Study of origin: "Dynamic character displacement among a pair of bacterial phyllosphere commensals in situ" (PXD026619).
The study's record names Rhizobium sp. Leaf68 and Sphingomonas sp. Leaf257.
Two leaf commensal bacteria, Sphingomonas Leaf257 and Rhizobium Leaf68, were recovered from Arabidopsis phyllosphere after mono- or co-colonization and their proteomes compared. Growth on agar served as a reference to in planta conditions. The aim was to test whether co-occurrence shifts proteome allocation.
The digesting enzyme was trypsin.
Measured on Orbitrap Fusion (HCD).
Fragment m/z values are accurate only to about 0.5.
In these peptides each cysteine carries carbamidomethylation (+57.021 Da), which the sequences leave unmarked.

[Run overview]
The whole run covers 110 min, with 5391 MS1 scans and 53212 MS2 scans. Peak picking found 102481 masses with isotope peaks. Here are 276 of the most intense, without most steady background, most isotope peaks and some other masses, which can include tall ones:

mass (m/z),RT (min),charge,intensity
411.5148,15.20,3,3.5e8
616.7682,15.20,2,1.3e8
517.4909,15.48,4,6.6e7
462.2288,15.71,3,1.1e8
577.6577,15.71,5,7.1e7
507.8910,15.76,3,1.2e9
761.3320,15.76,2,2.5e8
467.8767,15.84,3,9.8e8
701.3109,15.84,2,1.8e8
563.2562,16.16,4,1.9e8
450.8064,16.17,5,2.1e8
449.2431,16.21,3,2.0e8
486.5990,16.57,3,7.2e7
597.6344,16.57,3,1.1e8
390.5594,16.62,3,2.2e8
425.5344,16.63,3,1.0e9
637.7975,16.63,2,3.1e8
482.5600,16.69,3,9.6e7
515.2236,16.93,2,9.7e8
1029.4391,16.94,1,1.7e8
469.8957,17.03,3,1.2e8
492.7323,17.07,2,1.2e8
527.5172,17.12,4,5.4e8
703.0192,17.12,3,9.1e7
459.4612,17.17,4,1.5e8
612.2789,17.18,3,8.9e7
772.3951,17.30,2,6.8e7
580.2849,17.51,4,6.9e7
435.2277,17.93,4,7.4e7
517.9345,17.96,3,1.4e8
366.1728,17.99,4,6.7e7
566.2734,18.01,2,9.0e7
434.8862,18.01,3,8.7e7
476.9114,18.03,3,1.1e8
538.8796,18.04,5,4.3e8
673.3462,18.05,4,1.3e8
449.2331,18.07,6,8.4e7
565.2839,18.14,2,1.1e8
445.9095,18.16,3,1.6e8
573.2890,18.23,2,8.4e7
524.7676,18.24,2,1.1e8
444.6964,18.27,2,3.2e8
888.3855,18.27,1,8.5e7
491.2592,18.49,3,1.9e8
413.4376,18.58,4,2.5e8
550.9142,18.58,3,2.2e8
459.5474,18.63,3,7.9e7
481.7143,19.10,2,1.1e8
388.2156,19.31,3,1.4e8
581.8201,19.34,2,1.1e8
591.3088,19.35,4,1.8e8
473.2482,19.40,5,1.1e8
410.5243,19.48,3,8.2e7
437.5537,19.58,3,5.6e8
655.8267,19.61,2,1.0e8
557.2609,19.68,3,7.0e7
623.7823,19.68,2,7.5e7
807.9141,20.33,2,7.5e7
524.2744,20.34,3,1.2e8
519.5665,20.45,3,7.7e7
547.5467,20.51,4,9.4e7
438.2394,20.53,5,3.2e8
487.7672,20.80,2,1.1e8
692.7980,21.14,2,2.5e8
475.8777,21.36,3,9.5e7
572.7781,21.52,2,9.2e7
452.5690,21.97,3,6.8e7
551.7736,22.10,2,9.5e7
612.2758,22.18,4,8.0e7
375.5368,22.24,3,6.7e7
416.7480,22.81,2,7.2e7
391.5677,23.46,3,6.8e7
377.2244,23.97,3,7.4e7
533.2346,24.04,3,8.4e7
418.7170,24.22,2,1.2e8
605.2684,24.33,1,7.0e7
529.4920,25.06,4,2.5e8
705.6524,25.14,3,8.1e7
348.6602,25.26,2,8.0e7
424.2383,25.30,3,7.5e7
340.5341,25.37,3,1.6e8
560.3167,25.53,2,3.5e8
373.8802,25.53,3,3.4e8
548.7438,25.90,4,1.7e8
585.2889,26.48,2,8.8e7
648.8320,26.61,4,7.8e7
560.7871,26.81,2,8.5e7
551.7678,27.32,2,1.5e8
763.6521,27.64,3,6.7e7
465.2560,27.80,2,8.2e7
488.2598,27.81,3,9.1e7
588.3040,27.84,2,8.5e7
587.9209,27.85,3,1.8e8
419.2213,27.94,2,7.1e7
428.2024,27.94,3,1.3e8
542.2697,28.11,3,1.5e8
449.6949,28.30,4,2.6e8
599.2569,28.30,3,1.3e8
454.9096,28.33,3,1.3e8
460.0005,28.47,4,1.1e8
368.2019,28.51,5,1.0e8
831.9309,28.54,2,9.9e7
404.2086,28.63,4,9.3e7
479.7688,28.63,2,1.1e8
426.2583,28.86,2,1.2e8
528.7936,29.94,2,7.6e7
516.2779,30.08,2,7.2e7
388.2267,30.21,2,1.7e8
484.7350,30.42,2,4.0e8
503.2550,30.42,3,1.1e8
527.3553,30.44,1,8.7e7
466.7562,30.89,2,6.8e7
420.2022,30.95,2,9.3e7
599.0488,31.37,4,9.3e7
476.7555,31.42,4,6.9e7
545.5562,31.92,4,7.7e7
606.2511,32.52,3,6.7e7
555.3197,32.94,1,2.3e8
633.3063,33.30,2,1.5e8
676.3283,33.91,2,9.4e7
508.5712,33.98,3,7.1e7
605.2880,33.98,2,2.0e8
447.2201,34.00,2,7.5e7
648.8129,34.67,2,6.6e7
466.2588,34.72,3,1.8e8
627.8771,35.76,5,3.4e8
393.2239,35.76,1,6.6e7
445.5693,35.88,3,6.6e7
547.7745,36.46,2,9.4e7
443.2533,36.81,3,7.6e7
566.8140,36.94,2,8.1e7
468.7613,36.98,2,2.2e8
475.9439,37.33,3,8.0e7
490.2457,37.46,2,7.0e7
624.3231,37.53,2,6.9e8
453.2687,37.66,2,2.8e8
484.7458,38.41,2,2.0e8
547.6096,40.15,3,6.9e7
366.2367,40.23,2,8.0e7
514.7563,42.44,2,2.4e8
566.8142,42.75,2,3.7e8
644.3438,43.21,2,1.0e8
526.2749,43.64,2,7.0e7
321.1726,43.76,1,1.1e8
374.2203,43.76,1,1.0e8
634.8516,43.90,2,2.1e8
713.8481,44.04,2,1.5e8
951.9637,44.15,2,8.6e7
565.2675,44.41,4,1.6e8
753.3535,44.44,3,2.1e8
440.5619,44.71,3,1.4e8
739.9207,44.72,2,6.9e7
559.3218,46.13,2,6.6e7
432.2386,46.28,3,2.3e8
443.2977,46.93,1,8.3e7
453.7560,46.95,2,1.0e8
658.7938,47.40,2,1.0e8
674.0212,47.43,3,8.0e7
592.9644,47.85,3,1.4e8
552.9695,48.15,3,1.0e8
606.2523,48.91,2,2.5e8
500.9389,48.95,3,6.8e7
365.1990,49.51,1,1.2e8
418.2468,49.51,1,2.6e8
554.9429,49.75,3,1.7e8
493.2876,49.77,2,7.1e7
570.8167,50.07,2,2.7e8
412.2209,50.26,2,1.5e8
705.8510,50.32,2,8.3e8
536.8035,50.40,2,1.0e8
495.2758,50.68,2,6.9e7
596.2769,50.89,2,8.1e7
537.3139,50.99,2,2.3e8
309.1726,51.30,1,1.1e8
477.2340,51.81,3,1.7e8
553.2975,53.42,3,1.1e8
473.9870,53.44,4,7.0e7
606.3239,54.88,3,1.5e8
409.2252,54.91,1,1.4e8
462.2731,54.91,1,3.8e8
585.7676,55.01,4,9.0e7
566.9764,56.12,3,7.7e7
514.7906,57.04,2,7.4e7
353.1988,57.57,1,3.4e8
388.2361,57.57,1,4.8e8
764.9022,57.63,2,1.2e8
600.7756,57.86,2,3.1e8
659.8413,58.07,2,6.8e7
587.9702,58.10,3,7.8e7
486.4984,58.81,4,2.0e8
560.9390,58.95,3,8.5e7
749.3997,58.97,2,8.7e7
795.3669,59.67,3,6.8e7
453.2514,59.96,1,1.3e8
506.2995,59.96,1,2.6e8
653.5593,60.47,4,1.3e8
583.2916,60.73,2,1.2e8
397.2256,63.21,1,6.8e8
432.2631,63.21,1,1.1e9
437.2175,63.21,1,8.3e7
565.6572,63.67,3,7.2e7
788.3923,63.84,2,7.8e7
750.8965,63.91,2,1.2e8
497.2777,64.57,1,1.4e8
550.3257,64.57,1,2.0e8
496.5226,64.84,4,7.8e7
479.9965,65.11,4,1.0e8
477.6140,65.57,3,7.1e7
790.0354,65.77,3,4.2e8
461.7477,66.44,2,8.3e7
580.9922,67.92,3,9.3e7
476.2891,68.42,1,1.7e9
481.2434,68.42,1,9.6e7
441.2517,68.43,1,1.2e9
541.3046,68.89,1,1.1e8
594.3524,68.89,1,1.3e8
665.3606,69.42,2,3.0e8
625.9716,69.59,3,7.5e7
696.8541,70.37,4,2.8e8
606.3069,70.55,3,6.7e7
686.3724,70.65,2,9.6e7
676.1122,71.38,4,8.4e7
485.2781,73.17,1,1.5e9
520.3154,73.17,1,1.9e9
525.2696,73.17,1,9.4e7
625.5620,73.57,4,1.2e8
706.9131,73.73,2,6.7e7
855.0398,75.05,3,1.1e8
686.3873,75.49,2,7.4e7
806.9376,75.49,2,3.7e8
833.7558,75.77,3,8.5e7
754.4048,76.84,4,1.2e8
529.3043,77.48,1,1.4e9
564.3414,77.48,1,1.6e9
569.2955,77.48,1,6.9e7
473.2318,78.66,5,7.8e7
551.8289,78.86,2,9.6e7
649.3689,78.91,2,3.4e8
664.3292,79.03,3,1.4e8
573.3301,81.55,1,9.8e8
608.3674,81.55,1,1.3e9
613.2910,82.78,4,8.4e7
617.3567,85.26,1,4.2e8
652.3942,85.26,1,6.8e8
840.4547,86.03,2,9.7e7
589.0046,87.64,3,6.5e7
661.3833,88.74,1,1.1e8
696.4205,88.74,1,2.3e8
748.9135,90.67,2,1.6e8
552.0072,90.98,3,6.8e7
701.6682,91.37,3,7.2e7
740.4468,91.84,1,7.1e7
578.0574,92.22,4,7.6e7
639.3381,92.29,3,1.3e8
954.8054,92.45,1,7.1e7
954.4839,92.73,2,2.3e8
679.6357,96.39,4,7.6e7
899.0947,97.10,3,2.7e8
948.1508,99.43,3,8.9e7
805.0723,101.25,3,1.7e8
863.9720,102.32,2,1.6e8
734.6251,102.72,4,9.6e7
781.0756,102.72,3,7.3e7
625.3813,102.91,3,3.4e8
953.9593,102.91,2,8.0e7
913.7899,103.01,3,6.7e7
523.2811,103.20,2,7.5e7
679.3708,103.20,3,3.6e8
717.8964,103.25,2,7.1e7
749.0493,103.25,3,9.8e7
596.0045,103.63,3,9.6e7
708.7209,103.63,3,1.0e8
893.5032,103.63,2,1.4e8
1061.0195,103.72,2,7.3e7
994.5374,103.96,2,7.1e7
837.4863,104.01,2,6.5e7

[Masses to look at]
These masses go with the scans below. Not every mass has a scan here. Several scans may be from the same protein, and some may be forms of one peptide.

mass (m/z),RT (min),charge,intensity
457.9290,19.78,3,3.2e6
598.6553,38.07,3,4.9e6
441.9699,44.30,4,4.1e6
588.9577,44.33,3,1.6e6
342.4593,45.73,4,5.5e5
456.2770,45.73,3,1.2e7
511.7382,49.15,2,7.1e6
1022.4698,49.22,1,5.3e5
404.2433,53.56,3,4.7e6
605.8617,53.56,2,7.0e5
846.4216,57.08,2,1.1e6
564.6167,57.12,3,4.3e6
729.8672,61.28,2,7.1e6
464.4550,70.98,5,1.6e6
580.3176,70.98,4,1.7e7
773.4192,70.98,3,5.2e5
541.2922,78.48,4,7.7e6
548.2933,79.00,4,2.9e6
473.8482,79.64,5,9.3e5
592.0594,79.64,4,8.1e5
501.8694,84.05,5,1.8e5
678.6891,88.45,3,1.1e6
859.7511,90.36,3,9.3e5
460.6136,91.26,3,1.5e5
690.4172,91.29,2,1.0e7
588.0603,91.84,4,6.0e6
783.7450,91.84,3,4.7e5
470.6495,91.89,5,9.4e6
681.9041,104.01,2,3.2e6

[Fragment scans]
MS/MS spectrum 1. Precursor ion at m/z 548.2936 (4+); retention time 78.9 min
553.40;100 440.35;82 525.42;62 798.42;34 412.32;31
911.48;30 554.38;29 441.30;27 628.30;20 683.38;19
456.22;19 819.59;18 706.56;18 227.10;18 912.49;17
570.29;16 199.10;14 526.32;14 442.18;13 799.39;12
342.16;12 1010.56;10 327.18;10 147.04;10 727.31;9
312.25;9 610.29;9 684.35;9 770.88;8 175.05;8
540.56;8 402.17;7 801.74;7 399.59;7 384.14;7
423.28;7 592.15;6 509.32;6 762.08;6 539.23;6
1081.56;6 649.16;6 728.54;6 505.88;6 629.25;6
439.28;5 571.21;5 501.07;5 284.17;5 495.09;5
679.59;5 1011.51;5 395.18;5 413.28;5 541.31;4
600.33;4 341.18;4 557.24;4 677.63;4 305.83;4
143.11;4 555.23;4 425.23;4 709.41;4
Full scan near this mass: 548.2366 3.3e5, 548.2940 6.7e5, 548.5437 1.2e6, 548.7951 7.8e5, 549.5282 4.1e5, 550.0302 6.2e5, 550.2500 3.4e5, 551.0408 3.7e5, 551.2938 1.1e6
Call: RLGLLPEGGDTAVLDLEEHR
Reliability: 0.99
Protein: Phosphoribosylaminoimidazole-succinocarboxamide synthase (purC, A0A147I058, Sphingomonas sanguinis)
Ion assignments: [(175.05, "y1"), (312.25, "y2"), (327.18, "b3"), (342.16, "y5++"), (412.32, "a4"), (440.35, "b4"), (441.30, "y3"), (456.22, "y7++"), (505.88, "y8++"), (525.42, "a5"), (553.40, "b5"), (554.38, "b5 isotope"), (570.29, "y4"), (571.21, "y4 isotope"), (683.38, "y5"), (684.35, "y5 isotope"), (706.56, "y13++"), (770.88, "y14++"), (798.42, "y6"), (799.39, "y6 isotope"), (819.59, "y15++"), (911.48, "y7"), (912.49, "y7 isotope"), (1010.56, "y8"), (1011.51, "y8 isotope"), (1081.56, "y9")]

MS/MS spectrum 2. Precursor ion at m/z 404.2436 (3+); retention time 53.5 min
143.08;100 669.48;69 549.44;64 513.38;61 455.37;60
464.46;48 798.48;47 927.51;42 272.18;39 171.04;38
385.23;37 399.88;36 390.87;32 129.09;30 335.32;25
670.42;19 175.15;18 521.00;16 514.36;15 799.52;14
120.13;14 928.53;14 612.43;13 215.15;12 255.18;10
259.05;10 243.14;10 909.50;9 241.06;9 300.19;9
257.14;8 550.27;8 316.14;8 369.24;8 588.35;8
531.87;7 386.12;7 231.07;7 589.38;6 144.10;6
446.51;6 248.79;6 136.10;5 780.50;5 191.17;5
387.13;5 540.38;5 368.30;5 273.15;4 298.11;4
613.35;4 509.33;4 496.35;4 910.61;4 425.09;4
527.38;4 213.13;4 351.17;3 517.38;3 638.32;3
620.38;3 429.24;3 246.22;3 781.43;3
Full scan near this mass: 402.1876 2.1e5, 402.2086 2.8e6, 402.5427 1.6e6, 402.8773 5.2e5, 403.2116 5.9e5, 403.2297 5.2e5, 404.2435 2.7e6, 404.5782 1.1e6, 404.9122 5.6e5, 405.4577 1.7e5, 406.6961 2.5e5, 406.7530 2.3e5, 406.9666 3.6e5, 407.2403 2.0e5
Call: LGIEEGVKLPR
Reliability: 0.99
Protein: Phosphoribosylaminoimidazole-succinocarboxamide synthase (purC, A0A147I058, Sphingomonas sanguinis)
Ion assignments: [(143.08, "a2"), (171.04, "b2"), (175.15, "y1"), (255.18, "y2-NH3"), (257.14, "y4++"), (272.18, "y2"), (300.19, "b6++"), (335.32, "y6++"), (368.30, "y3-NH3"), (385.23, "y3"), (386.12, "y3 isotope"), (399.88, "y7++"), (464.46, "y8++"), (496.35, "y4-NH3"), (513.38, "y4"), (514.36, "y4 isotope"), (521.00, "y9++"), (549.44, "y10++"), (612.43, "y5"), (613.35, "y5 isotope"), (669.48, "y6"), (670.42, "y6 isotope"), (780.50, "y7-H2O"), (798.48, "y7"), (799.52, "y7 isotope"), (909.50, "y8-H2O"), (910.61, "y8-H2O isotope"), (927.51, "y8"), (928.53, "y8 isotope")]

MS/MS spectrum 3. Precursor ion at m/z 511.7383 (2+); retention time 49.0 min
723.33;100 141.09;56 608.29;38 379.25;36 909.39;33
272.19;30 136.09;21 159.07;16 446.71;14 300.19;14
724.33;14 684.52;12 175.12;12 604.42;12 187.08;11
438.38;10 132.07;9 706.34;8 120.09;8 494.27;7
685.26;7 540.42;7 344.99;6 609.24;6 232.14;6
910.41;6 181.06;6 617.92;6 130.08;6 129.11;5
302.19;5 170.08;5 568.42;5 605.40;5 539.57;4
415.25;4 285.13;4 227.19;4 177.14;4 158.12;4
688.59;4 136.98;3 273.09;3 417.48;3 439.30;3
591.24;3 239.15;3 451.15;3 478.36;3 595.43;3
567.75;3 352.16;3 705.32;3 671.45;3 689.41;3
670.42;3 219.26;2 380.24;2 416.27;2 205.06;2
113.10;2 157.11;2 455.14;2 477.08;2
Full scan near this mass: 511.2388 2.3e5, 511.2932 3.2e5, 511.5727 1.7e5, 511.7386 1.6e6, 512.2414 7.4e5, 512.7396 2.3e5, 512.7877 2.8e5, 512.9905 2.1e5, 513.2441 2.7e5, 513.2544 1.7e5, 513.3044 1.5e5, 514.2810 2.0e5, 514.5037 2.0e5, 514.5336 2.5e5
Call: IWDNDFGR
Reliability: 0.99
Protein: Phosphoribosylaminoimidazole-succinocarboxamide synthase (purC, A0A147I058, Sphingomonas sanguinis)
Ion assignments: [(120.09, "immonium F"), (157.11, "y1-H2O"), (158.12, "y1-NH3"), (159.07, "immonium W"), (175.12, "y1"), (232.14, "y2"), (272.19, "a2"), (300.19, "b2"), (379.25, "y3"), (380.24, "y3 isotope"), (415.25, "b3"), (494.27, "y4"), (591.24, "y5-NH3"), (608.29, "y5"), (609.24, "y5 isotope"), (705.32, "y6-H2O"), (706.34, "y6-NH3"), (723.33, "y6"), (724.33, "y6 isotope"), (909.39, "y7"), (910.41, "y7 isotope")]

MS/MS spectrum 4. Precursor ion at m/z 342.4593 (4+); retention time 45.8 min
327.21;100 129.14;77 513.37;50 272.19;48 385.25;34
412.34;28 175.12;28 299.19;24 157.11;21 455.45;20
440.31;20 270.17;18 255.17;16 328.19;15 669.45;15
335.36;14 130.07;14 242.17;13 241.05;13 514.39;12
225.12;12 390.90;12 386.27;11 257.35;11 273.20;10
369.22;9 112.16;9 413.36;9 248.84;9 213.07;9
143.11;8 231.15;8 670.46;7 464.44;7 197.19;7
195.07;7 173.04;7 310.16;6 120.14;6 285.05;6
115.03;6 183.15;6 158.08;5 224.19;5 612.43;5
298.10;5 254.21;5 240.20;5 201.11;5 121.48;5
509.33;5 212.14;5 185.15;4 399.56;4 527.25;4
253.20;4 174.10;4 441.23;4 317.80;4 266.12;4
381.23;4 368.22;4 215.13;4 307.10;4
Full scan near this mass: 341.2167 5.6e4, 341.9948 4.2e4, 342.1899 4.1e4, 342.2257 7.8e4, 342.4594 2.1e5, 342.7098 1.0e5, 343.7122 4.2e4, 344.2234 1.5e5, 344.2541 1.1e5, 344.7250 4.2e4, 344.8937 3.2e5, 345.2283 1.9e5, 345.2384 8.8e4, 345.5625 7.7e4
Compared with scan 2, this peptide measures about 156.10 Da heavier. Recurring here: scan 2's y2, y3, y4, y4++, y5, y6, y6++ and y8++. Moved by the same mass: scan 2's b2 to 327.21 (b3 here).
Call: RLGIEEGVKLPR
Reliability: 0.99
Protein: Phosphoribosylaminoimidazole-succinocarboxamide synthase (purC, A0A147I058, Sphingomonas sanguinis)
Ion assignments: [(129.14, "a1"), (157.11, "y1-H2O"), (175.12, "y1"), (242.17, "a2"), (253.20, "b2-NH3"), (254.21, "y2-H2O"), (255.17, "y2-NH3"), (257.35, "y4++"), (270.17, "b2"), (272.19, "y2"), (299.19, "a3"), (327.21, "b3"), (335.36, "y6++"), (368.22, "y3-NH3"), (369.22, "b7-H2O++"), (385.25, "y3"), (386.27, "y3 isotope"), (390.90, "y7-H2O++"), (412.34, "a4"), (440.31, "b4"), (441.23, "b4 isotope"), (455.45, "y8-H2O++"), (464.44, "y8++"), (513.37, "y4"), (514.39, "y4 isotope"), (612.43, "y5"), (669.45, "y6"), (670.46, "y6 isotope")]

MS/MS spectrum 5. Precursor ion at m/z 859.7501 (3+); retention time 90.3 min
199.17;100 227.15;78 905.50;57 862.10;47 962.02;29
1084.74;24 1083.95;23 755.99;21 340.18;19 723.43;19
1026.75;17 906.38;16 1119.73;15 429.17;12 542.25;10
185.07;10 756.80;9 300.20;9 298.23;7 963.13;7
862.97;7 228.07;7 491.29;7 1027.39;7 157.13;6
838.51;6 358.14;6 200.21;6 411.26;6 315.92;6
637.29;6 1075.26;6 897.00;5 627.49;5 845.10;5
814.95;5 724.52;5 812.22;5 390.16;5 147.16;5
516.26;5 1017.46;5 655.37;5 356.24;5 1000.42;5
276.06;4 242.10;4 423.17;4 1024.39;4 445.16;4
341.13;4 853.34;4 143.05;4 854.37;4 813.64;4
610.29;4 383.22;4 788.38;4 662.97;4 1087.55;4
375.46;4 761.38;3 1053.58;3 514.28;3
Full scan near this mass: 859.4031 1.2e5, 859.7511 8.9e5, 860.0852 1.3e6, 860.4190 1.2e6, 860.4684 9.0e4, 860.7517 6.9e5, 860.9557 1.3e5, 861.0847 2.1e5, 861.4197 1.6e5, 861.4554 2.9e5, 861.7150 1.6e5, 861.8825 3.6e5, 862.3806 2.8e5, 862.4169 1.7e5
Call: IILADEISPDGCRLWDMTTNEK
Reliability: 0.99
Protein: Phosphoribosylaminoimidazole-succinocarboxamide synthase (purC, A0A147I058, Sphingomonas sanguinis)
Ion assignments: [(147.16, "y1"), (199.17, "a2"), (227.15, "b2"), (276.06, "y2"), (340.18, "b3"), (390.16, "y3"), (411.26, "b4"), (491.29, "y4"), (637.29, "b6-H2O"), (655.37, "b6"), (723.43, "y6"), (724.52, "y6 isotope"), (755.99, "y12++"), (813.64, "y13++"), (862.10, "y14++"), (905.50, "y15++"), (962.02, "y16++"), (1024.39, "y8"), (1026.75, "y17++"), (1083.95, "y18++"), (1119.73, "y19++")]

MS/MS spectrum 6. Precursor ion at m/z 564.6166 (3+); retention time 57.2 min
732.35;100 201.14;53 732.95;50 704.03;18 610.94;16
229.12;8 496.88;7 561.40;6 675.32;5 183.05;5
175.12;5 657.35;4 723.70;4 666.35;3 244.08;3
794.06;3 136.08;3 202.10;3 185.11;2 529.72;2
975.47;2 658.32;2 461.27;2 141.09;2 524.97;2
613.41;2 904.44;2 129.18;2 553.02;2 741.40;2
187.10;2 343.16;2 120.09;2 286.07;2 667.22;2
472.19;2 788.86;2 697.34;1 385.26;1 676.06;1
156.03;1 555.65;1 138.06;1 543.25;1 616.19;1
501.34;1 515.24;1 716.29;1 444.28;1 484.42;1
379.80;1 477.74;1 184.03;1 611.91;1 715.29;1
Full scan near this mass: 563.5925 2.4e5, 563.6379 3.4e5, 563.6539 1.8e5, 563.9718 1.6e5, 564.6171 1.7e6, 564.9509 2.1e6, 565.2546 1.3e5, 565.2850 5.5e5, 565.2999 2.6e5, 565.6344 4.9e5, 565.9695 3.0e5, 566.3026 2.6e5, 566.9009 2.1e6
Call: DLGGEVEAYQEVARR
Reliability: 0.99
Protein: Phosphoribosylaminoimidazole-succinocarboxamide synthase (purC, A0A147I058, Sphingomonas sanguinis)
Ion assignments: [(136.08, "immonium Y"), (175.12, "y1"), (201.14, "a2"), (229.12, "b2"), (461.27, "y7++"), (496.88, "y8++"), (561.40, "y9++"), (610.94, "y10++"), (666.35, "y11-H2O++"), (675.32, "y11++"), (704.03, "y12++"), (732.35, "y13++"), (975.47, "y8-NH3")]

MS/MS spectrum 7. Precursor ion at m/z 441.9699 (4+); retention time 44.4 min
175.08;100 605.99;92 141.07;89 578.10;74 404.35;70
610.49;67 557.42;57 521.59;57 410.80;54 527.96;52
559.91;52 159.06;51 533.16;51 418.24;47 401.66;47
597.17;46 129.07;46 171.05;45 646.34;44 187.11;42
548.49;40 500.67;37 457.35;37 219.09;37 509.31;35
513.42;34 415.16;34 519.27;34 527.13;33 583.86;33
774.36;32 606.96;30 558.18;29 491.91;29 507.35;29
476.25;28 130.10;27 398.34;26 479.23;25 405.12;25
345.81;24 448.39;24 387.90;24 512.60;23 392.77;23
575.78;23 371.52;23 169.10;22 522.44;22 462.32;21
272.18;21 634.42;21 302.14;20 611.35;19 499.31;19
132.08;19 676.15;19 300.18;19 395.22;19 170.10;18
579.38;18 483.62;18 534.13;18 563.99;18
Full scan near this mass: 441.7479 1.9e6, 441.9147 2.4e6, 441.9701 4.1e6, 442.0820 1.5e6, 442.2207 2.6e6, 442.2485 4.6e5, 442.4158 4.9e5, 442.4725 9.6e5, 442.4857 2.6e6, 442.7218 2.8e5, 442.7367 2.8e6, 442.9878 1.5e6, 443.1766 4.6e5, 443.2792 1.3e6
Call: LWDMTTNEKLDKDR
Reliability: 0.99
Protein: Phosphoribosylaminoimidazole-succinocarboxamide synthase (purC, A0A147I058, Sphingomonas sanguinis)
Ion assignments: [(159.06, "immonium W"), (175.08, "y1"), (272.18, "a2 or y2-H2O"), (300.18, "b2"), (302.14, "y7+++"), (387.90, "y6++"), (415.16, "b3"), (418.24, "y3"), (509.31, "y8++"), (533.16, "y4"), (534.13, "y4 isotope"), (559.91, "y9++"), (610.49, "y10++"), (646.34, "y5"), (676.15, "y11++"), (774.36, "y6")]

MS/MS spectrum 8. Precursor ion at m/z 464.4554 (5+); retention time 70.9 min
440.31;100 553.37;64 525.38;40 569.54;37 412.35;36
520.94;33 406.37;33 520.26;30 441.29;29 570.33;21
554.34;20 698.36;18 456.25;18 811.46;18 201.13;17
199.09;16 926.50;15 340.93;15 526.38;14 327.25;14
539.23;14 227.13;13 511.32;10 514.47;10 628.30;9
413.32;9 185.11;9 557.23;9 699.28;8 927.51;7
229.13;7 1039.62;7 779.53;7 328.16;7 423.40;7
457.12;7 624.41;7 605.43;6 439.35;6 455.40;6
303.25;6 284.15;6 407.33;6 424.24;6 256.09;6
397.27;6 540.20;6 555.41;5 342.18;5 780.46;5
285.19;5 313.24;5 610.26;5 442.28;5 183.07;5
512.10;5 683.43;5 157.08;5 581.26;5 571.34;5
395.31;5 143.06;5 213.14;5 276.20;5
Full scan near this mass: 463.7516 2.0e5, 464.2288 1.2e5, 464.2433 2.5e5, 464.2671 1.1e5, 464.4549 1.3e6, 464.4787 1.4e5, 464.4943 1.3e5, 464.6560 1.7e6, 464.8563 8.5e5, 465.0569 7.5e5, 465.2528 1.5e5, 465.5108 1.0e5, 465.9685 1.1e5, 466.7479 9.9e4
Relative to scan 1, this peptide measures about 128.10 Da heavier. Shared peaks include scan 1's b3 and b5. Shifted by that mass, divided by the ion's charge: scan 1's y1 to 303.25 (y2 here), y4 to 698.36 (y5 here), y5 to 811.46 (y6 here), y5++ to 406.37 (y6++ here), y6 to 926.50 (y7 here).
Call: RLGLLPEGGDTAVLDLEEHRK
Reliability: 0.99
Protein: Phosphoribosylaminoimidazole-succinocarboxamide synthase (purC, A0A147I058, Sphingomonas sanguinis)
Ion assignments: [(303.25, "y2"), (327.25, "b3"), (406.37, "y6++"), (412.35, "a4"), (440.31, "y3 or b4"), (520.26, "y8++"), (525.38, "a5"), (553.37, "b5"), (554.34, "b5 isotope"), (557.23, "y15+++"), (605.43, "y10++"), (698.36, "y5"), (699.28, "y5 isotope"), (779.53, "b7"), (811.46, "y6"), (926.50, "y7"), (927.51, "y7 isotope"), (1039.62, "y8")]

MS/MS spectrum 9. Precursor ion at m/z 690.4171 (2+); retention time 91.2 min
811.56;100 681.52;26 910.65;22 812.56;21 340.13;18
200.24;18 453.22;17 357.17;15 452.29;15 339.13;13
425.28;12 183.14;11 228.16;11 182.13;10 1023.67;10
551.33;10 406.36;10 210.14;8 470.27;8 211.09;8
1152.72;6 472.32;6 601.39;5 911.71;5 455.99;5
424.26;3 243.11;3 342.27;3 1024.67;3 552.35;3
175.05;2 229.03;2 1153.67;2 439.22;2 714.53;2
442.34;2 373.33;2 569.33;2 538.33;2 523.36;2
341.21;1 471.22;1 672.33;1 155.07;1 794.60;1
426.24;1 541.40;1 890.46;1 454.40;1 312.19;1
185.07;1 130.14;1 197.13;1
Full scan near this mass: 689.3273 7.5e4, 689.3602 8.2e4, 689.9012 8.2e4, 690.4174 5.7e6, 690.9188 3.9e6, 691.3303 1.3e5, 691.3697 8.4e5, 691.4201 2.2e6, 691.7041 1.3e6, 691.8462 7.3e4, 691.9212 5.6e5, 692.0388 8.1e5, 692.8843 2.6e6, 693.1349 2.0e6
Call: QVEIVPIEVVVR
Reliability: 0.99
Protein: Phosphoribosylaminoimidazole-succinocarboxamide synthase (purC, A0A147I058, Sphingomonas sanguinis)
Ion assignments: [(175.05, "y1"), (200.24, "a2"), (210.14, "b2-H2O"), (228.16, "b2"), (339.13, "b3-H2O"), (340.13, "b3-NH3"), (357.17, "b3"), (406.36, "y7++"), (452.29, "b4-H2O"), (453.22, "b4-NH3"), (455.99, "y8++"), (470.27, "b4"), (471.22, "b4 isotope"), (472.32, "y4"), (551.33, "b5-H2O"), (601.39, "y5"), (681.52, "parent-H2O++"), (811.56, "y7"), (812.56, "y7 isotope"), (910.65, "y8"), (911.71, "y8 isotope"), (1023.67, "y9"), (1024.67, "y9 isotope"), (1152.72, "y10"), (1153.67, "y10 isotope")]

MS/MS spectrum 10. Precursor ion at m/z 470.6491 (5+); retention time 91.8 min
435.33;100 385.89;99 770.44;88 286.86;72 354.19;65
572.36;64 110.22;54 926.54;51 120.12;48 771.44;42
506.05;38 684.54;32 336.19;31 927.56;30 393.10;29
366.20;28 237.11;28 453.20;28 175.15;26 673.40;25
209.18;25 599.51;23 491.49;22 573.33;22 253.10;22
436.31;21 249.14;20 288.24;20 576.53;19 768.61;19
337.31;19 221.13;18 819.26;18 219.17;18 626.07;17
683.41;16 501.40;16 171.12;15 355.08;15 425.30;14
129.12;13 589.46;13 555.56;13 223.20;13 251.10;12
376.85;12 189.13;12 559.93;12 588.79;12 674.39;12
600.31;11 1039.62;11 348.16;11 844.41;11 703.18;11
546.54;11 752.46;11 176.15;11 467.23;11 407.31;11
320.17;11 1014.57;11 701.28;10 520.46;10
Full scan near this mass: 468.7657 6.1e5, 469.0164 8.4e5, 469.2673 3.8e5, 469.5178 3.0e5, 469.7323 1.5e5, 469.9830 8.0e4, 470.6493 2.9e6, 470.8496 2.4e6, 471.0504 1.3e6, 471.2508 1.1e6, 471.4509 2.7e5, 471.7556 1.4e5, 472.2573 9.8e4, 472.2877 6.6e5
Call: ISEHVFTMLDHIGVPTHFIR
Reliability: 0.99
Protein: Phosphoribosylaminoimidazole-succinocarboxamide synthase (purC, A0A147I058, Sphingomonas sanguinis)
Ion assignments: [(110.22, "immonium H"), (120.12, "immonium F"), (175.15, "y1"), (286.86, "y4++"), (288.24, "y2"), (385.89, "y6++"), (435.33, "y3"), (436.31, "y3 isotope"), (467.23, "b4"), (520.46, "y9++"), (572.36, "y4"), (573.33, "y4 isotope"), (588.79, "y10++"), (673.40, "y5"), (674.39, "y5 isotope"), (703.18, "y12++"), (752.46, "y6-H2O"), (768.61, "y13++"), (770.44, "y6"), (771.44, "y6 isotope"), (819.26, "y14++"), (926.54, "y8"), (927.56, "y8 isotope"), (1039.62, "y9")]

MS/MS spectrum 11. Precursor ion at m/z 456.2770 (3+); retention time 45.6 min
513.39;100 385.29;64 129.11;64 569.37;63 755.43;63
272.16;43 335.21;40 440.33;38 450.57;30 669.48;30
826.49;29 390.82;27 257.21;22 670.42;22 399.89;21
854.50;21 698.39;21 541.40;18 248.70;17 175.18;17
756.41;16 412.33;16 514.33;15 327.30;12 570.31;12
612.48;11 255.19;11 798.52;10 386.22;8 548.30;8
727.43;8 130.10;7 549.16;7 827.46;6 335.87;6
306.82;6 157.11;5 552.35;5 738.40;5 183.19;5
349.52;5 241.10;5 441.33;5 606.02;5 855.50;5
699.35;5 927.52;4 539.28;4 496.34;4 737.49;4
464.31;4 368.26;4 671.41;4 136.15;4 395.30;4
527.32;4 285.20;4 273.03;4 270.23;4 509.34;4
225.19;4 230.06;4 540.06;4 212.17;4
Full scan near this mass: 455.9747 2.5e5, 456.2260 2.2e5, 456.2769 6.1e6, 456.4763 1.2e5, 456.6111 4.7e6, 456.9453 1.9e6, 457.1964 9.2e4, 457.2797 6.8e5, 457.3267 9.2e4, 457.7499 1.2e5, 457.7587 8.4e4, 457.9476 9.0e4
The same neutral mass as scan 4, at another charge and at about the same time. The peaks in common include scan 4's y2, y3, y4, y4++, y5, y6, y6++ and y8++.
Call: RLGIEEGVKLPR
Reliability: 0.99
Protein: Phosphoribosylaminoimidazole-succinocarboxamide synthase (purC, A0A147I058, Sphingomonas sanguinis)
Ion assignments: [(129.11, "a1"), (157.11, "y1-H2O"), (175.18, "y1"), (255.19, "y2-NH3"), (257.21, "y4++"), (270.23, "b2"), (272.16, "y2"), (285.20, "b5++"), (306.82, "y5++"), (327.30, "b3"), (335.21, "y6++"), (368.26, "y3-NH3"), (385.29, "y3"), (386.22, "y3 isotope"), (390.82, "y7-H2O++"), (399.89, "y7++"), (412.33, "a4"), (440.33, "b4"), (441.33, "b4 isotope"), (450.57, "parent-H2O+++"), (464.31, "y8++"), (496.34, "y4-NH3"), (513.39, "y4"), (514.33, "y4 isotope"), (541.40, "a5"), (548.30, "b10++"), (552.35, "b5-NH3"), (569.37, "b5"), (570.31, "b5 isotope"), (606.02, "y11++"), (612.48, "y5"), (669.48, "y6"), (698.39, "b6"), (699.35, "b6 isotope"), (738.40, "b7-NH3"), (755.43, "b7"), (756.41, "b7 isotope"), (798.52, "y7"), (854.50, "b8"), (855.50, "b8 isotope"), (927.52, "y8")]

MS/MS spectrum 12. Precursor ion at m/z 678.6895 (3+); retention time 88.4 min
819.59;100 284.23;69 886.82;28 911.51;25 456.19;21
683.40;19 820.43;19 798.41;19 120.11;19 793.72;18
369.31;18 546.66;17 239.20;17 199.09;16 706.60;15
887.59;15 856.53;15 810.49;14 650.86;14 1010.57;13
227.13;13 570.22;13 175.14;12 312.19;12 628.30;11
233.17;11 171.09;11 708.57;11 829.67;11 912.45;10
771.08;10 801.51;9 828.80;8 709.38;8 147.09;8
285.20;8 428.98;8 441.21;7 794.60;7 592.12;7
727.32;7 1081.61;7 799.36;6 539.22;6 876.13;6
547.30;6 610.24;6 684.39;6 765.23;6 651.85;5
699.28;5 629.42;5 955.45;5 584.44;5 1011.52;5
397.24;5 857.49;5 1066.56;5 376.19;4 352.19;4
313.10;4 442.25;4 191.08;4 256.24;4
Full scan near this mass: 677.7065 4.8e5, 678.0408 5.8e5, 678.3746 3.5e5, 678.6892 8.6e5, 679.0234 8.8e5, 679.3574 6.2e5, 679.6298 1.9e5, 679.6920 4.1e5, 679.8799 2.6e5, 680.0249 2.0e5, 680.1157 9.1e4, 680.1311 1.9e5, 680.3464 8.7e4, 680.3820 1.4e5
Against scan 1, the neutral mass is about 156.10 Da lighter. The peaks in common include scan 1's y6, y7, y7++, y8, y9, y13++, y14++ and y15++. Shifted by that mass: scan 1's b3 to 171.09 (b2 here), b4 to 284.23 (b3 here), b5 to 397.24 (b4 here).
Call: LGLLPEGGDTAVLDLEEHR
Reliability: 0.99
Protein: Phosphoribosylaminoimidazole-succinocarboxamide synthase (purC, A0A147I058, Sphingomonas sanguinis)
Ion assignments: [(171.09, "b2"), (175.14, "y1"), (256.24, "a3"), (284.23, "b3"), (312.19, "y2"), (369.31, "a4 or b8++"), (397.24, "b4"), (441.21, "y3"), (456.19, "y7++"), (546.66, "y15+++"), (570.22, "y4"), (592.12, "y10++"), (683.40, "y5"), (684.39, "y5 isotope"), (706.60, "y13++"), (771.08, "y14++"), (798.41, "y6"), (799.36, "y6 isotope"), (810.49, "y15-H2O++"), (819.59, "y15++"), (876.13, "y16++"), (911.51, "y7"), (912.45, "y7 isotope"), (1010.57, "y8"), (1011.52, "y8 isotope"), (1081.61, "y9")]

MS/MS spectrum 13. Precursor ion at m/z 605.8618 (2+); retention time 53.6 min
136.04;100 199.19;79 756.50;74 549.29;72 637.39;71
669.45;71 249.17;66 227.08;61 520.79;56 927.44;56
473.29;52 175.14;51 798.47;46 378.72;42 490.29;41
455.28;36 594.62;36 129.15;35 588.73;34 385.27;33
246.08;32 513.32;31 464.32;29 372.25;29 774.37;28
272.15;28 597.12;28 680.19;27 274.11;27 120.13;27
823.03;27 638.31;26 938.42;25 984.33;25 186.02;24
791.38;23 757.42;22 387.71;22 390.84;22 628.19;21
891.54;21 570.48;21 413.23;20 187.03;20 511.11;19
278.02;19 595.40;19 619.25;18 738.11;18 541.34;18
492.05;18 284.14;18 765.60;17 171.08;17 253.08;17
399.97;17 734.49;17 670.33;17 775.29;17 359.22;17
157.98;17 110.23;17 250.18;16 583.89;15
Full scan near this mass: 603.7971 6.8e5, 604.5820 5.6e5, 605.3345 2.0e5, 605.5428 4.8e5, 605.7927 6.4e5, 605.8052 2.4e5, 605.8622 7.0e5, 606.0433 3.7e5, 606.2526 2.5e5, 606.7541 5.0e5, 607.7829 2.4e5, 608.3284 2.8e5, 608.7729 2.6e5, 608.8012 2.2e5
The same neutral mass as scan 2, at another charge and at about the same time. The peaks in common include scan 2's y4, y6, y7, y7++, y8, y8++, y9++ and y10++.
Call: LGIEEGVKLPR
Reliability: 0.99
Protein: Phosphoribosylaminoimidazole-succinocarboxamide synthase (purC, A0A147I058, Sphingomonas sanguinis)
Ion assignments: [(171.08, "b2"), (175.14, "y1"), (272.15, "y2"), (284.14, "b3"), (385.27, "y3"), (399.97, "y7++"), (413.23, "b4"), (464.32, "y8++"), (513.32, "y4"), (520.79, "y9++"), (549.29, "y10++"), (597.12, "parent-H2O++"), (669.45, "y6"), (670.33, "y6 isotope"), (798.47, "y7"), (927.44, "y8")]

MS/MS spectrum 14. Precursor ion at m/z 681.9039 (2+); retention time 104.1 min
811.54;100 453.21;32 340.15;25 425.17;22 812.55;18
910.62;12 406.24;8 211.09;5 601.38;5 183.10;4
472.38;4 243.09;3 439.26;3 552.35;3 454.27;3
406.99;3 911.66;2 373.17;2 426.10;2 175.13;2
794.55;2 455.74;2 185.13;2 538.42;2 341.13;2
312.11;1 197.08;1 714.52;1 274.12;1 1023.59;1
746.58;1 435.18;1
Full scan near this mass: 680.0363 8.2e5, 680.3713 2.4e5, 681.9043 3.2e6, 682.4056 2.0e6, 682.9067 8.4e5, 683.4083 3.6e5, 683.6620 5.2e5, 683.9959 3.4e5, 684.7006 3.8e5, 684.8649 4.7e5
Compared with scan 9, the neutral mass is about 17.03 Da lighter. Recurring here: scan 9's y1, y4, y5, y7, y7++ and y8. Shifted by that mass: scan 9's b2 to 211.09, b3 to 340.15, b4 to 453.21.
Call: [Gln->pyro-Glu]-QVEIVPIEVVVR
Reliability: 0.99
Protein: Phosphoribosylaminoimidazole-succinocarboxamide synthase (purC, A0A147I058, Sphingomonas sanguinis)
Ion assignments: [(175.13, "y1"), (183.10, "a2"), (211.09, "b2"), (340.15, "b3"), (373.17, "y3"), (406.24, "y7++"), (425.17, "a4"), (435.18, "b4-H2O"), (453.21, "b4"), (472.38, "y4"), (552.35, "b5"), (601.38, "y5"), (811.54, "y7"), (812.55, "y7 isotope"), (910.62, "y8"), (911.66, "y8 isotope")]

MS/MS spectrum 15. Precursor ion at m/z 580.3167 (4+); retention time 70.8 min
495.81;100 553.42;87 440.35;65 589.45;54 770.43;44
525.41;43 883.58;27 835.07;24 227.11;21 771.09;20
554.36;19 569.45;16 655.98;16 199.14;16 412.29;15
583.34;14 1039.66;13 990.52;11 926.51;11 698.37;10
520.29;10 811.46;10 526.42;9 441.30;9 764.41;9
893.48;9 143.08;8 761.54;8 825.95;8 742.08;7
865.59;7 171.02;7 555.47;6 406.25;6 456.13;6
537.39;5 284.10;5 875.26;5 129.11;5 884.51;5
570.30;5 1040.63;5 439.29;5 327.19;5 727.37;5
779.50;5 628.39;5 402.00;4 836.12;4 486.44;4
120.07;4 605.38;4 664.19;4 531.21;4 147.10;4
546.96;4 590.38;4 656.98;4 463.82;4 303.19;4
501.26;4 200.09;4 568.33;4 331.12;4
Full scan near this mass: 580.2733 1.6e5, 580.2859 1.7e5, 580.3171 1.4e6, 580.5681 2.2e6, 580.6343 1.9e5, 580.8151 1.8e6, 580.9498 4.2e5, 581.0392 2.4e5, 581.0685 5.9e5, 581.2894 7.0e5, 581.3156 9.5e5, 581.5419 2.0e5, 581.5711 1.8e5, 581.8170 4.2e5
Same neutral mass as scan 8, at another charge and at about the same time. The peaks in common include scan 8's y2, y5, y6, y6++, y7, y8, y8++ and y10++.
Call: RLGLLPEGGDTAVLDLEEHRK
Reliability: 0.99
Protein: Phosphoribosylaminoimidazole-succinocarboxamide synthase (purC, A0A147I058, Sphingomonas sanguinis)
Ion assignments: [(147.10, "y1"), (303.19, "y2"), (327.19, "b3"), (406.25, "y6++"), (412.29, "a4"), (440.35, "y3 or b4"), (463.82, "y7++"), (495.81, "b10-H2O++"), (520.29, "y8++"), (525.41, "a5"), (553.42, "b5"), (554.36, "b5 isotope"), (569.45, "y4"), (570.30, "y4 isotope"), (589.45, "y16+++"), (605.38, "y10++"), (655.98, "y11++"), (698.37, "y5"), (742.08, "y13++"), (770.43, "y14++"), (779.50, "b7"), (811.46, "y6"), (825.95, "y15-H2O++"), (835.07, "y15++"), (865.59, "a9"), (883.58, "y16++"), (893.48, "b9"), (926.51, "y7"), (990.52, "b10-H2O"), (1039.66, "y8"), (1040.63, "y8 isotope")]

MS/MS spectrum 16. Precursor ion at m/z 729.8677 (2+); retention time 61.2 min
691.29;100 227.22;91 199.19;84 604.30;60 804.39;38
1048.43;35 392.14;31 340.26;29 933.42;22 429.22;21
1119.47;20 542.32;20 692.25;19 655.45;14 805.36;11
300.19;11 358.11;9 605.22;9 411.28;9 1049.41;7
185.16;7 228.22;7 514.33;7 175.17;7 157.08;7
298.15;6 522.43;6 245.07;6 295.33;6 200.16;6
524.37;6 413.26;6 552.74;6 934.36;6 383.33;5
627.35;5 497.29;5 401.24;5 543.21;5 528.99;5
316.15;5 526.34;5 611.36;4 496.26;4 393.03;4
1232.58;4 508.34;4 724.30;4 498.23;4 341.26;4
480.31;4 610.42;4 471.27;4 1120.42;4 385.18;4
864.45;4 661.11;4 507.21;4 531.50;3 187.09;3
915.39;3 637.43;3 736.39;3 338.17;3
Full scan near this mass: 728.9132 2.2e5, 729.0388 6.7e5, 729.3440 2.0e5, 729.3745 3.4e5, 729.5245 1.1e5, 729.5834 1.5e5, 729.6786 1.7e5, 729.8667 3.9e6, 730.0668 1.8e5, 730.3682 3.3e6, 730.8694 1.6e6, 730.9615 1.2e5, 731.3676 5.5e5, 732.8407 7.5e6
Relative to scan 5, this peptide measures about 1118.51 Da lighter. Shared peaks include that scan's b2, b3, b4 and b6.
Call: IILADEISPDGCR
Reliability: 0.99
Protein: Phosphoribosylaminoimidazole-succinocarboxamide synthase (purC, A0A147I058, Sphingomonas sanguinis)
Ion assignments: [(157.08, "y1-H2O"), (175.17, "y1"), (199.19, "a2"), (227.22, "b2"), (340.26, "b3"), (383.33, "a4"), (392.14, "y3"), (393.03, "y3 isotope"), (411.28, "b4"), (507.21, "y4"), (508.34, "b5-H2O"), (526.34, "b5"), (604.30, "y5"), (605.22, "y5 isotope"), (627.35, "a6"), (637.43, "b6-H2O"), (655.45, "b6"), (691.29, "y6"), (692.25, "y6 isotope"), (804.39, "y7"), (805.36, "y7 isotope"), (915.39, "y8-H2O"), (933.42, "y8"), (934.36, "y8 isotope"), (1048.43, "y9"), (1049.41, "y9 isotope"), (1119.47, "y10"), (1120.42, "y10 isotope"), (1232.58, "y11")]

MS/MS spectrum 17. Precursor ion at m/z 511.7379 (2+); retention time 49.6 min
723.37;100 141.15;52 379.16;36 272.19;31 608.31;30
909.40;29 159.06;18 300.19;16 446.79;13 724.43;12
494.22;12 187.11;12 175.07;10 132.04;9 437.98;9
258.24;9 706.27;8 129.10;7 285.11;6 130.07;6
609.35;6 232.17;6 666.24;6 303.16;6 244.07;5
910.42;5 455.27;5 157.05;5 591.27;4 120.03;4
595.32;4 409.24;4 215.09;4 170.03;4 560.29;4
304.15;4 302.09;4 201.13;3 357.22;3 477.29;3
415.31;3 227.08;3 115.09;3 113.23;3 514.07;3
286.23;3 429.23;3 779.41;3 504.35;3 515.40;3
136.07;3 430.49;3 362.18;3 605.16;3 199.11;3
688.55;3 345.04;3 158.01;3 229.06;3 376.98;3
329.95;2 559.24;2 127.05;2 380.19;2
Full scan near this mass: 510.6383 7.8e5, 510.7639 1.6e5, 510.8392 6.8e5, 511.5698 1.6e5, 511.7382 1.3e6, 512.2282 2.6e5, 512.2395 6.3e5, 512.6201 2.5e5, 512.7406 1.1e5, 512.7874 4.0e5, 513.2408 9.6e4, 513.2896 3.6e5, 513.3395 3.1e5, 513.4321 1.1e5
Same precursor as scan 3. Recurring here: scan 3's b3, y1, y2, y3, y4, y5, y6 and y7.
Call: IWDNDFGR
Reliability: 0.99
Protein: Phosphoribosylaminoimidazole-succinocarboxamide synthase (purC, A0A147I058, Sphingomonas sanguinis)
Ion assignments: [(120.03, "immonium F"), (159.06, "immonium W"), (175.07, "y1"), (215.09, "y2-NH3"), (232.17, "y2"), (272.19, "a2"), (300.19, "b2"), (379.16, "y3"), (380.19, "y3 isotope"), (415.31, "b3"), (477.29, "y4-NH3"), (494.22, "y4"), (591.27, "y5-NH3"), (608.31, "y5"), (609.35, "y5 isotope"), (706.27, "y6-NH3"), (723.37, "y6"), (724.43, "y6 isotope"), (909.40, "y7"), (910.42, "y7 isotope")]

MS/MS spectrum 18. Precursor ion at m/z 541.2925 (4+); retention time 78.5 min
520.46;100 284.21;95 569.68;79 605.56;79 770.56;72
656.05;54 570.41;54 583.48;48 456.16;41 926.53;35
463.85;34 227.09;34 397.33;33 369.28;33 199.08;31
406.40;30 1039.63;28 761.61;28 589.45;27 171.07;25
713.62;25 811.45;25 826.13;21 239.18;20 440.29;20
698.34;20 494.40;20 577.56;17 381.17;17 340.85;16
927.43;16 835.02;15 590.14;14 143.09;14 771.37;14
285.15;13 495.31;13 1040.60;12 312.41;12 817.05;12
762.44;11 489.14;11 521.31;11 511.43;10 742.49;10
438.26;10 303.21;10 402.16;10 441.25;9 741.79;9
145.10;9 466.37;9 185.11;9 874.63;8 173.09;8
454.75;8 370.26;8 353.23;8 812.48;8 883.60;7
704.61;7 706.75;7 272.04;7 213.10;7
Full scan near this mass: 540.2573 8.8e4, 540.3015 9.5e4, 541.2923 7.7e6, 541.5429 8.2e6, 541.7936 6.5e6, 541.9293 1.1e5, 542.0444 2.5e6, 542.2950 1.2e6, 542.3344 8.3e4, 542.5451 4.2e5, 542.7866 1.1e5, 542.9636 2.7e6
Relative to scan 12, this peptide measures about 128.09 Da heavier. The peaks in common include that scan's b2, b3 and b4. Shifted by that mass: that scan's y1 to 303.21 (y2 here), y2 to 440.29 (y3 here), y4 to 698.34 (y5 here), y5 to 811.45 (y6 here), y6 to 926.53 (y7 here).
Call: LGLLPEGGDTAVLDLEEHRK
Reliability: 0.99
Protein: Phosphoribosylaminoimidazole-succinocarboxamide synthase (purC, A0A147I058, Sphingomonas sanguinis)
Ion assignments: [(171.07, "b2"), (284.21, "b3"), (303.21, "y2"), (369.28, "b8++ or a4"), (397.33, "b4"), (406.40, "y6++"), (440.29, "y3"), (463.85, "y7++"), (466.37, "a5"), (494.40, "b5"), (520.46, "y8++"), (605.56, "y10++"), (656.05, "y11++"), (698.34, "y5"), (704.61, "y12-H2O++"), (713.62, "y12++"), (741.79, "y13++"), (761.61, "y14-H2O++"), (770.56, "y14++"), (811.45, "y6"), (812.48, "y6 isotope"), (826.13, "y15-H2O++"), (835.02, "y15++"), (874.63, "y16-H2O++"), (883.60, "y16++"), (926.53, "y7"), (927.43, "y7 isotope"), (1039.63, "y8"), (1040.60, "y8 isotope")]

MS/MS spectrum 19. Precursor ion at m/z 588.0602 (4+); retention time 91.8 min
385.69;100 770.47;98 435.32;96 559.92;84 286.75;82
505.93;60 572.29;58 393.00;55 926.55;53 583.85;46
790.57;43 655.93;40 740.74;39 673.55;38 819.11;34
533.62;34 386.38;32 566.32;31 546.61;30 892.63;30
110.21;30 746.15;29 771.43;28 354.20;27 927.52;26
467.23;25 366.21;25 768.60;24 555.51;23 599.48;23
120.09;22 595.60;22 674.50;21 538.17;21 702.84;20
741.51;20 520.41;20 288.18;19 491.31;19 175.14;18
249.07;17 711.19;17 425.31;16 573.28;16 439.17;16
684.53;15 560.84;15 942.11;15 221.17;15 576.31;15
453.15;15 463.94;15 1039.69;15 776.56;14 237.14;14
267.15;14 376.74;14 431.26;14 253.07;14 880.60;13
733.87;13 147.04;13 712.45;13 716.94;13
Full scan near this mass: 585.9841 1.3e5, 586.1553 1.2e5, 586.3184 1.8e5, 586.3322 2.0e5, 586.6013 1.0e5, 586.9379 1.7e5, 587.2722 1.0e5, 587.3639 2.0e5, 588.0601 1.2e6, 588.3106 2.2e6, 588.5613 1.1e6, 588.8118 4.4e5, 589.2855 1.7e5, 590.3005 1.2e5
Same neutral mass as scan 10, at another charge and at about the same time. Recurring here: scan 10's y5, y6, y8, y9, y9++, y12++, y13++ and y14++.
Call: ISEHVFTMLDHIGVPTHFIR
Reliability: 0.99
Protein: Phosphoribosylaminoimidazole-succinocarboxamide synthase (purC, A0A147I058, Sphingomonas sanguinis)
Ion assignments: [(110.21, "immonium H"), (120.09, "immonium F"), (175.14, "y1"), (286.75, "y4++"), (288.18, "y2"), (393.00, "y10+++"), (435.32, "y3"), (463.94, "y8++"), (467.23, "b4"), (520.41, "y9++"), (546.61, "y14+++"), (559.92, "b15+++"), (566.32, "b5"), (572.29, "y4"), (573.28, "y4 isotope"), (583.85, "parent-H2O++++"), (595.60, "y15+++"), (655.93, "b11++"), (673.55, "y5"), (674.50, "y5 isotope"), (702.84, "y12++"), (712.45, "b12++"), (740.74, "b13++"), (768.60, "y13++"), (770.47, "y6"), (771.43, "y6 isotope"), (790.57, "b14++"), (819.11, "y14++"), (880.60, "b16-H2O++"), (892.63, "y15++"), (926.55, "y8"), (927.52, "y8 isotope"), (942.11, "y16++"), (1039.69, "y9")]

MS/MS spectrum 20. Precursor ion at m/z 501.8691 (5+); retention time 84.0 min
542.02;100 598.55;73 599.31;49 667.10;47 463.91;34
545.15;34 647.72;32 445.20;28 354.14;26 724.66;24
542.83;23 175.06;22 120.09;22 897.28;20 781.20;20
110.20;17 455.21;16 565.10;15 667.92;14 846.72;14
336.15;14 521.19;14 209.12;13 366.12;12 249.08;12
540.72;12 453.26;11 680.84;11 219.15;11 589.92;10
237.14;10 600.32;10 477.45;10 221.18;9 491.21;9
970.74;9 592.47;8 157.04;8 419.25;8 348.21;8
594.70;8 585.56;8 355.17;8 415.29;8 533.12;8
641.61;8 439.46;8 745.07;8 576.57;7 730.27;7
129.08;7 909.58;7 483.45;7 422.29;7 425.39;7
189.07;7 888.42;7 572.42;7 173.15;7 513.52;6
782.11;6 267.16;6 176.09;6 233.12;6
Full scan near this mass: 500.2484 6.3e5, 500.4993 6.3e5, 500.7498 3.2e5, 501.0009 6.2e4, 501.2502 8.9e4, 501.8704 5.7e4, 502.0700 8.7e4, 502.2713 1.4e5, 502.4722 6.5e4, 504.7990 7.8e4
Against scan 19, this peptide measures about 156.10 Da heavier. The peaks in common include that scan's y1. Moved by the same mass, divided by the ion's charge: that scan's y8++ to 542.02 (y9++ here), y10+++ to 445.20 (y11+++ here), y12++ to 781.20 (y13++ here), y13++ to 846.72 (y14++ here), y14++ to 897.28 (y15++ here).
Call: ISEHVFTMLDHIGVPTHFIRR
Reliability: 0.99
Protein: Phosphoribosylaminoimidazole-succinocarboxamide synthase (purC, A0A147I058, Sphingomonas sanguinis)
Ion assignments: [(110.20, "immonium H"), (120.09, "immonium F"), (173.15, "a2"), (175.06, "y1"), (415.29, "y6++"), (445.20, "y11+++"), (463.91, "y7++"), (483.45, "y12+++"), (513.52, "y8++"), (542.02, "y9++"), (598.55, "y10++ or y15+++"), (647.72, "y16+++"), (667.10, "y11++"), (724.66, "y12++"), (781.20, "y13++"), (846.72, "y14++"), (897.28, "y15++"), (909.58, "y7-NH3"), (970.74, "y16++")]

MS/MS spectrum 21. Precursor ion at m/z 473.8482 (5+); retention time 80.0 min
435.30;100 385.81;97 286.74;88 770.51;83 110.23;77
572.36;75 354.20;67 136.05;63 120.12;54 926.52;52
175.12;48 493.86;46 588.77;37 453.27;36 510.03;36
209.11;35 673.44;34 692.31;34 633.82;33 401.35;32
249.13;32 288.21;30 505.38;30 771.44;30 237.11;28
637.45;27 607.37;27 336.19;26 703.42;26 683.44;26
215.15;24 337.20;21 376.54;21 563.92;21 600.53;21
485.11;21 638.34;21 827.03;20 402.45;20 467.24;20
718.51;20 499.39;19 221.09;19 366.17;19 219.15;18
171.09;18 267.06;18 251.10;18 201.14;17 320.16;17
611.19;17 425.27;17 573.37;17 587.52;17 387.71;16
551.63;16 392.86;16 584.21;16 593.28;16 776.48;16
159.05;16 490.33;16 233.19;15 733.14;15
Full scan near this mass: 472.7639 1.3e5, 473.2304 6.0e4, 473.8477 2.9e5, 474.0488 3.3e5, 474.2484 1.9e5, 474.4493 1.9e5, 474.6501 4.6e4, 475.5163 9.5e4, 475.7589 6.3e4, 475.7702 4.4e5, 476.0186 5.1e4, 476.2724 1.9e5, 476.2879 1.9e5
Relative to scan 19, the neutral mass is about 15.99 Da heavier. The peaks in common include that scan's y1, y2, y3, y4, y4++, y5, y6 and y8. Moved by the same mass, divided by the ion's charge: that scan's y13++ to 776.48, y14++ to 827.03.
Call: ISEHVFTM[Oxidation]LDHIGVPTHFIR
Reliability: 0.99
Protein: Phosphoribosylaminoimidazole-succinocarboxamide synthase (purC, A0A147I058, Sphingomonas sanguinis)
Ion assignments: [(110.23, "immonium H"), (120.12, "immonium F"), (175.12, "y1"), (201.14, "b2"), (286.74, "y4++"), (288.21, "y2"), (385.81, "y6++"), (435.30, "y3"), (467.24, "b4"), (572.36, "y4"), (573.37, "y4 isotope"), (588.77, "y10++"), (633.82, "y16+++"), (673.44, "y5"), (770.51, "y6"), (771.44, "y6 isotope"), (776.48, "y13++"), (827.03, "y14++"), (926.52, "y8")]

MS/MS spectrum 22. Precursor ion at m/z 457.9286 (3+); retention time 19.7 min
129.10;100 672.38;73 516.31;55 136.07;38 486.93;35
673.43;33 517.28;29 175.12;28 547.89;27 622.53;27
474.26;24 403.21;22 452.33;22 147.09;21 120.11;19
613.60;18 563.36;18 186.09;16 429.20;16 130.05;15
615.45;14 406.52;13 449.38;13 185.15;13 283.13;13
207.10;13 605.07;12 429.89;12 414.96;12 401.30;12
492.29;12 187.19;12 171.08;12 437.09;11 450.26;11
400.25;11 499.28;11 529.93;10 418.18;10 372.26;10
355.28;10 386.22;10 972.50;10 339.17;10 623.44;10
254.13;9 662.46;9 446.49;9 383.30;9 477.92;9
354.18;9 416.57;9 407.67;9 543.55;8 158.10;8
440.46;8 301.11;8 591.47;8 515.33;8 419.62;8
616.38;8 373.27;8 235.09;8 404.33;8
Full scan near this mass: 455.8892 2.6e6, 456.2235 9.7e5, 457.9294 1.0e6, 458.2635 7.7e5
Call: KGTIN[Deamidated]GKGVLNNR
Reliability: 0.98
Protein: Phosphoribosylaminoimidazole-succinocarboxamide synthase (purC, A0A147I058, Sphingomonas sanguinis)
Ion assignments: [(158.10, "a2 or y1-NH3"), (175.12, "y1"), (186.09, "b2"), (372.26, "a4"), (386.22, "y3-NH3"), (400.25, "b4"), (403.21, "y3"), (404.33, "y3 isotope"), (429.20, "y8++ or b9++"), (486.93, "y9++"), (499.28, "y4-NH3"), (515.33, "b5"), (516.31, "y4"), (543.55, "y10++"), (615.45, "y5"), (622.53, "y12++"), (672.38, "y6"), (673.43, "y6 isotope"), (972.50, "y9")]

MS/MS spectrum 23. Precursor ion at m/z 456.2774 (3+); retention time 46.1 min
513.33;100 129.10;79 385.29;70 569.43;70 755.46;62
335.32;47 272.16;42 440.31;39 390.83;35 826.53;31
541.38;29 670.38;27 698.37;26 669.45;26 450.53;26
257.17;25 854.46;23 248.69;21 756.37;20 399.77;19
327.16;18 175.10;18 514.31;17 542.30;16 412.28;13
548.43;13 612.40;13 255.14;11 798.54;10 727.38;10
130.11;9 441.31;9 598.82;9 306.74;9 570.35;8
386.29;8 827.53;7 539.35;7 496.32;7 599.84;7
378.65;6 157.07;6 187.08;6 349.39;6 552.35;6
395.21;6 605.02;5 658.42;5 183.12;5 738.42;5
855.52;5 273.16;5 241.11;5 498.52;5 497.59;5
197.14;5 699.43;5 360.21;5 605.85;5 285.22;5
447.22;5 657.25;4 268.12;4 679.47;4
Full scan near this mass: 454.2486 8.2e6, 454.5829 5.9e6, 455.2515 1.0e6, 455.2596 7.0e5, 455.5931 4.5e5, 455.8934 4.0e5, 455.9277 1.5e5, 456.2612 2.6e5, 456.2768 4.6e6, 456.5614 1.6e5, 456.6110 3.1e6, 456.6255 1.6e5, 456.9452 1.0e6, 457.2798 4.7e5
The same precursor as scan 11 and at about the same time. The peaks in common include that scan's y4, y4++, y5, y5++, y6, y6++, y7 and y7++.
Call: RLGIEEGVKLPR
Reliability: 0.99
Protein: Phosphoribosylaminoimidazole-succinocarboxamide synthase (purC, A0A147I058, Sphingomonas sanguinis)
Ion assignments: [(129.10, "a1"), (157.07, "y1-H2O"), (175.10, "y1"), (255.14, "y2-NH3"), (257.17, "y4++"), (272.16, "y2"), (285.22, "b5++"), (306.74, "y5++"), (327.16, "b3"), (335.32, "y6++"), (385.29, "y3"), (386.29, "y3 isotope"), (399.77, "y7++"), (412.28, "a4"), (440.31, "b4"), (441.31, "b4 isotope"), (450.53, "parent-H2O+++"), (496.32, "y4-NH3"), (513.33, "y4"), (514.31, "y4 isotope"), (539.35, "b10-H2O++"), (541.38, "a5"), (548.43, "b10++"), (552.35, "b5-NH3"), (569.43, "b5"), (570.35, "b5 isotope"), (612.40, "y5"), (669.45, "y6"), (698.37, "b6"), (699.43, "b6 isotope"), (755.46, "b7"), (756.37, "b7 isotope"), (798.54, "y7"), (854.46, "b8"), (855.52, "b8 isotope")]

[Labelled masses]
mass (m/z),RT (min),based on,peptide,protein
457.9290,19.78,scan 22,KGTIN[Deamidated]GKGVLNNR,purC
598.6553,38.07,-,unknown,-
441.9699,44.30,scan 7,LWDMTTNEKLDKDR,purC
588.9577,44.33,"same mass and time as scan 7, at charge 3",LWDMTTNEKLDKDR,purC
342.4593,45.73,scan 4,RLGIEEGVKLPR,purC
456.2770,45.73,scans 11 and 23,RLGIEEGVKLPR,purC
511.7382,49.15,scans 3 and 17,IWDNDFGR,purC
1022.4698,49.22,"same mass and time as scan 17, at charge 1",IWDNDFGR,purC
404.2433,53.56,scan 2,LGIEEGVKLPR,purC
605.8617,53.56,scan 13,LGIEEGVKLPR,purC
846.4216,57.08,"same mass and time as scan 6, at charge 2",DLGGEVEAYQEVARR,purC
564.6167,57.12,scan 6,DLGGEVEAYQEVARR,purC
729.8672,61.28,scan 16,IILADEISPDGCR,purC
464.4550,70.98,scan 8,RLGLLPEGGDTAVLDLEEHRK,purC
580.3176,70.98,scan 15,RLGLLPEGGDTAVLDLEEHRK,purC
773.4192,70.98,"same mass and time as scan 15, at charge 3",RLGLLPEGGDTAVLDLEEHRK,purC
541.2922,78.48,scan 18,LGLLPEGGDTAVLDLEEHRK,purC
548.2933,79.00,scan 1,RLGLLPEGGDTAVLDLEEHR,purC
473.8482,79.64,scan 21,ISEHVFTM[Oxidation]LDHIGVPTHFIR,purC
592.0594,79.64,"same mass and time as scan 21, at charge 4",ISEHVFTM[Oxidation]LDHIGVPTHFIR,purC
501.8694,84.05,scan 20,ISEHVFTMLDHIGVPTHFIRR,purC
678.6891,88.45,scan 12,LGLLPEGGDTAVLDLEEHR,purC
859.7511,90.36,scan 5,IILADEISPDGCRLWDMTTNEK,purC
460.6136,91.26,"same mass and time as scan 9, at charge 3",QVEIVPIEVVVR,purC
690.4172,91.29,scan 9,QVEIVPIEVVVR,purC
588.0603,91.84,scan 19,ISEHVFTMLDHIGVPTHFIR,purC
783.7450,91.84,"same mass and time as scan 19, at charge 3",ISEHVFTMLDHIGVPTHFIR,purC
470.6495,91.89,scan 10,ISEHVFTMLDHIGVPTHFIR,purC
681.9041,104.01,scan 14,[Gln->pyro-Glu]-QVEIVPIEVVVR,purC

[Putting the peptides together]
- Scans 1, 2, 3, 4, 5, 6, 7, 8, 9, 10, 11, 12, 13, 14, 15, 16, 17, 18, 19, 20, 21, 22 and 23: 15 peptides of Phosphoribosylaminoimidazole-succinocarboxamide synthase (purC, A0A147I058, Sphingomonas sanguinis). These scans cover residues 40-73, 83-94, 104-115, 183-217 and 221-255 of its 259 residues.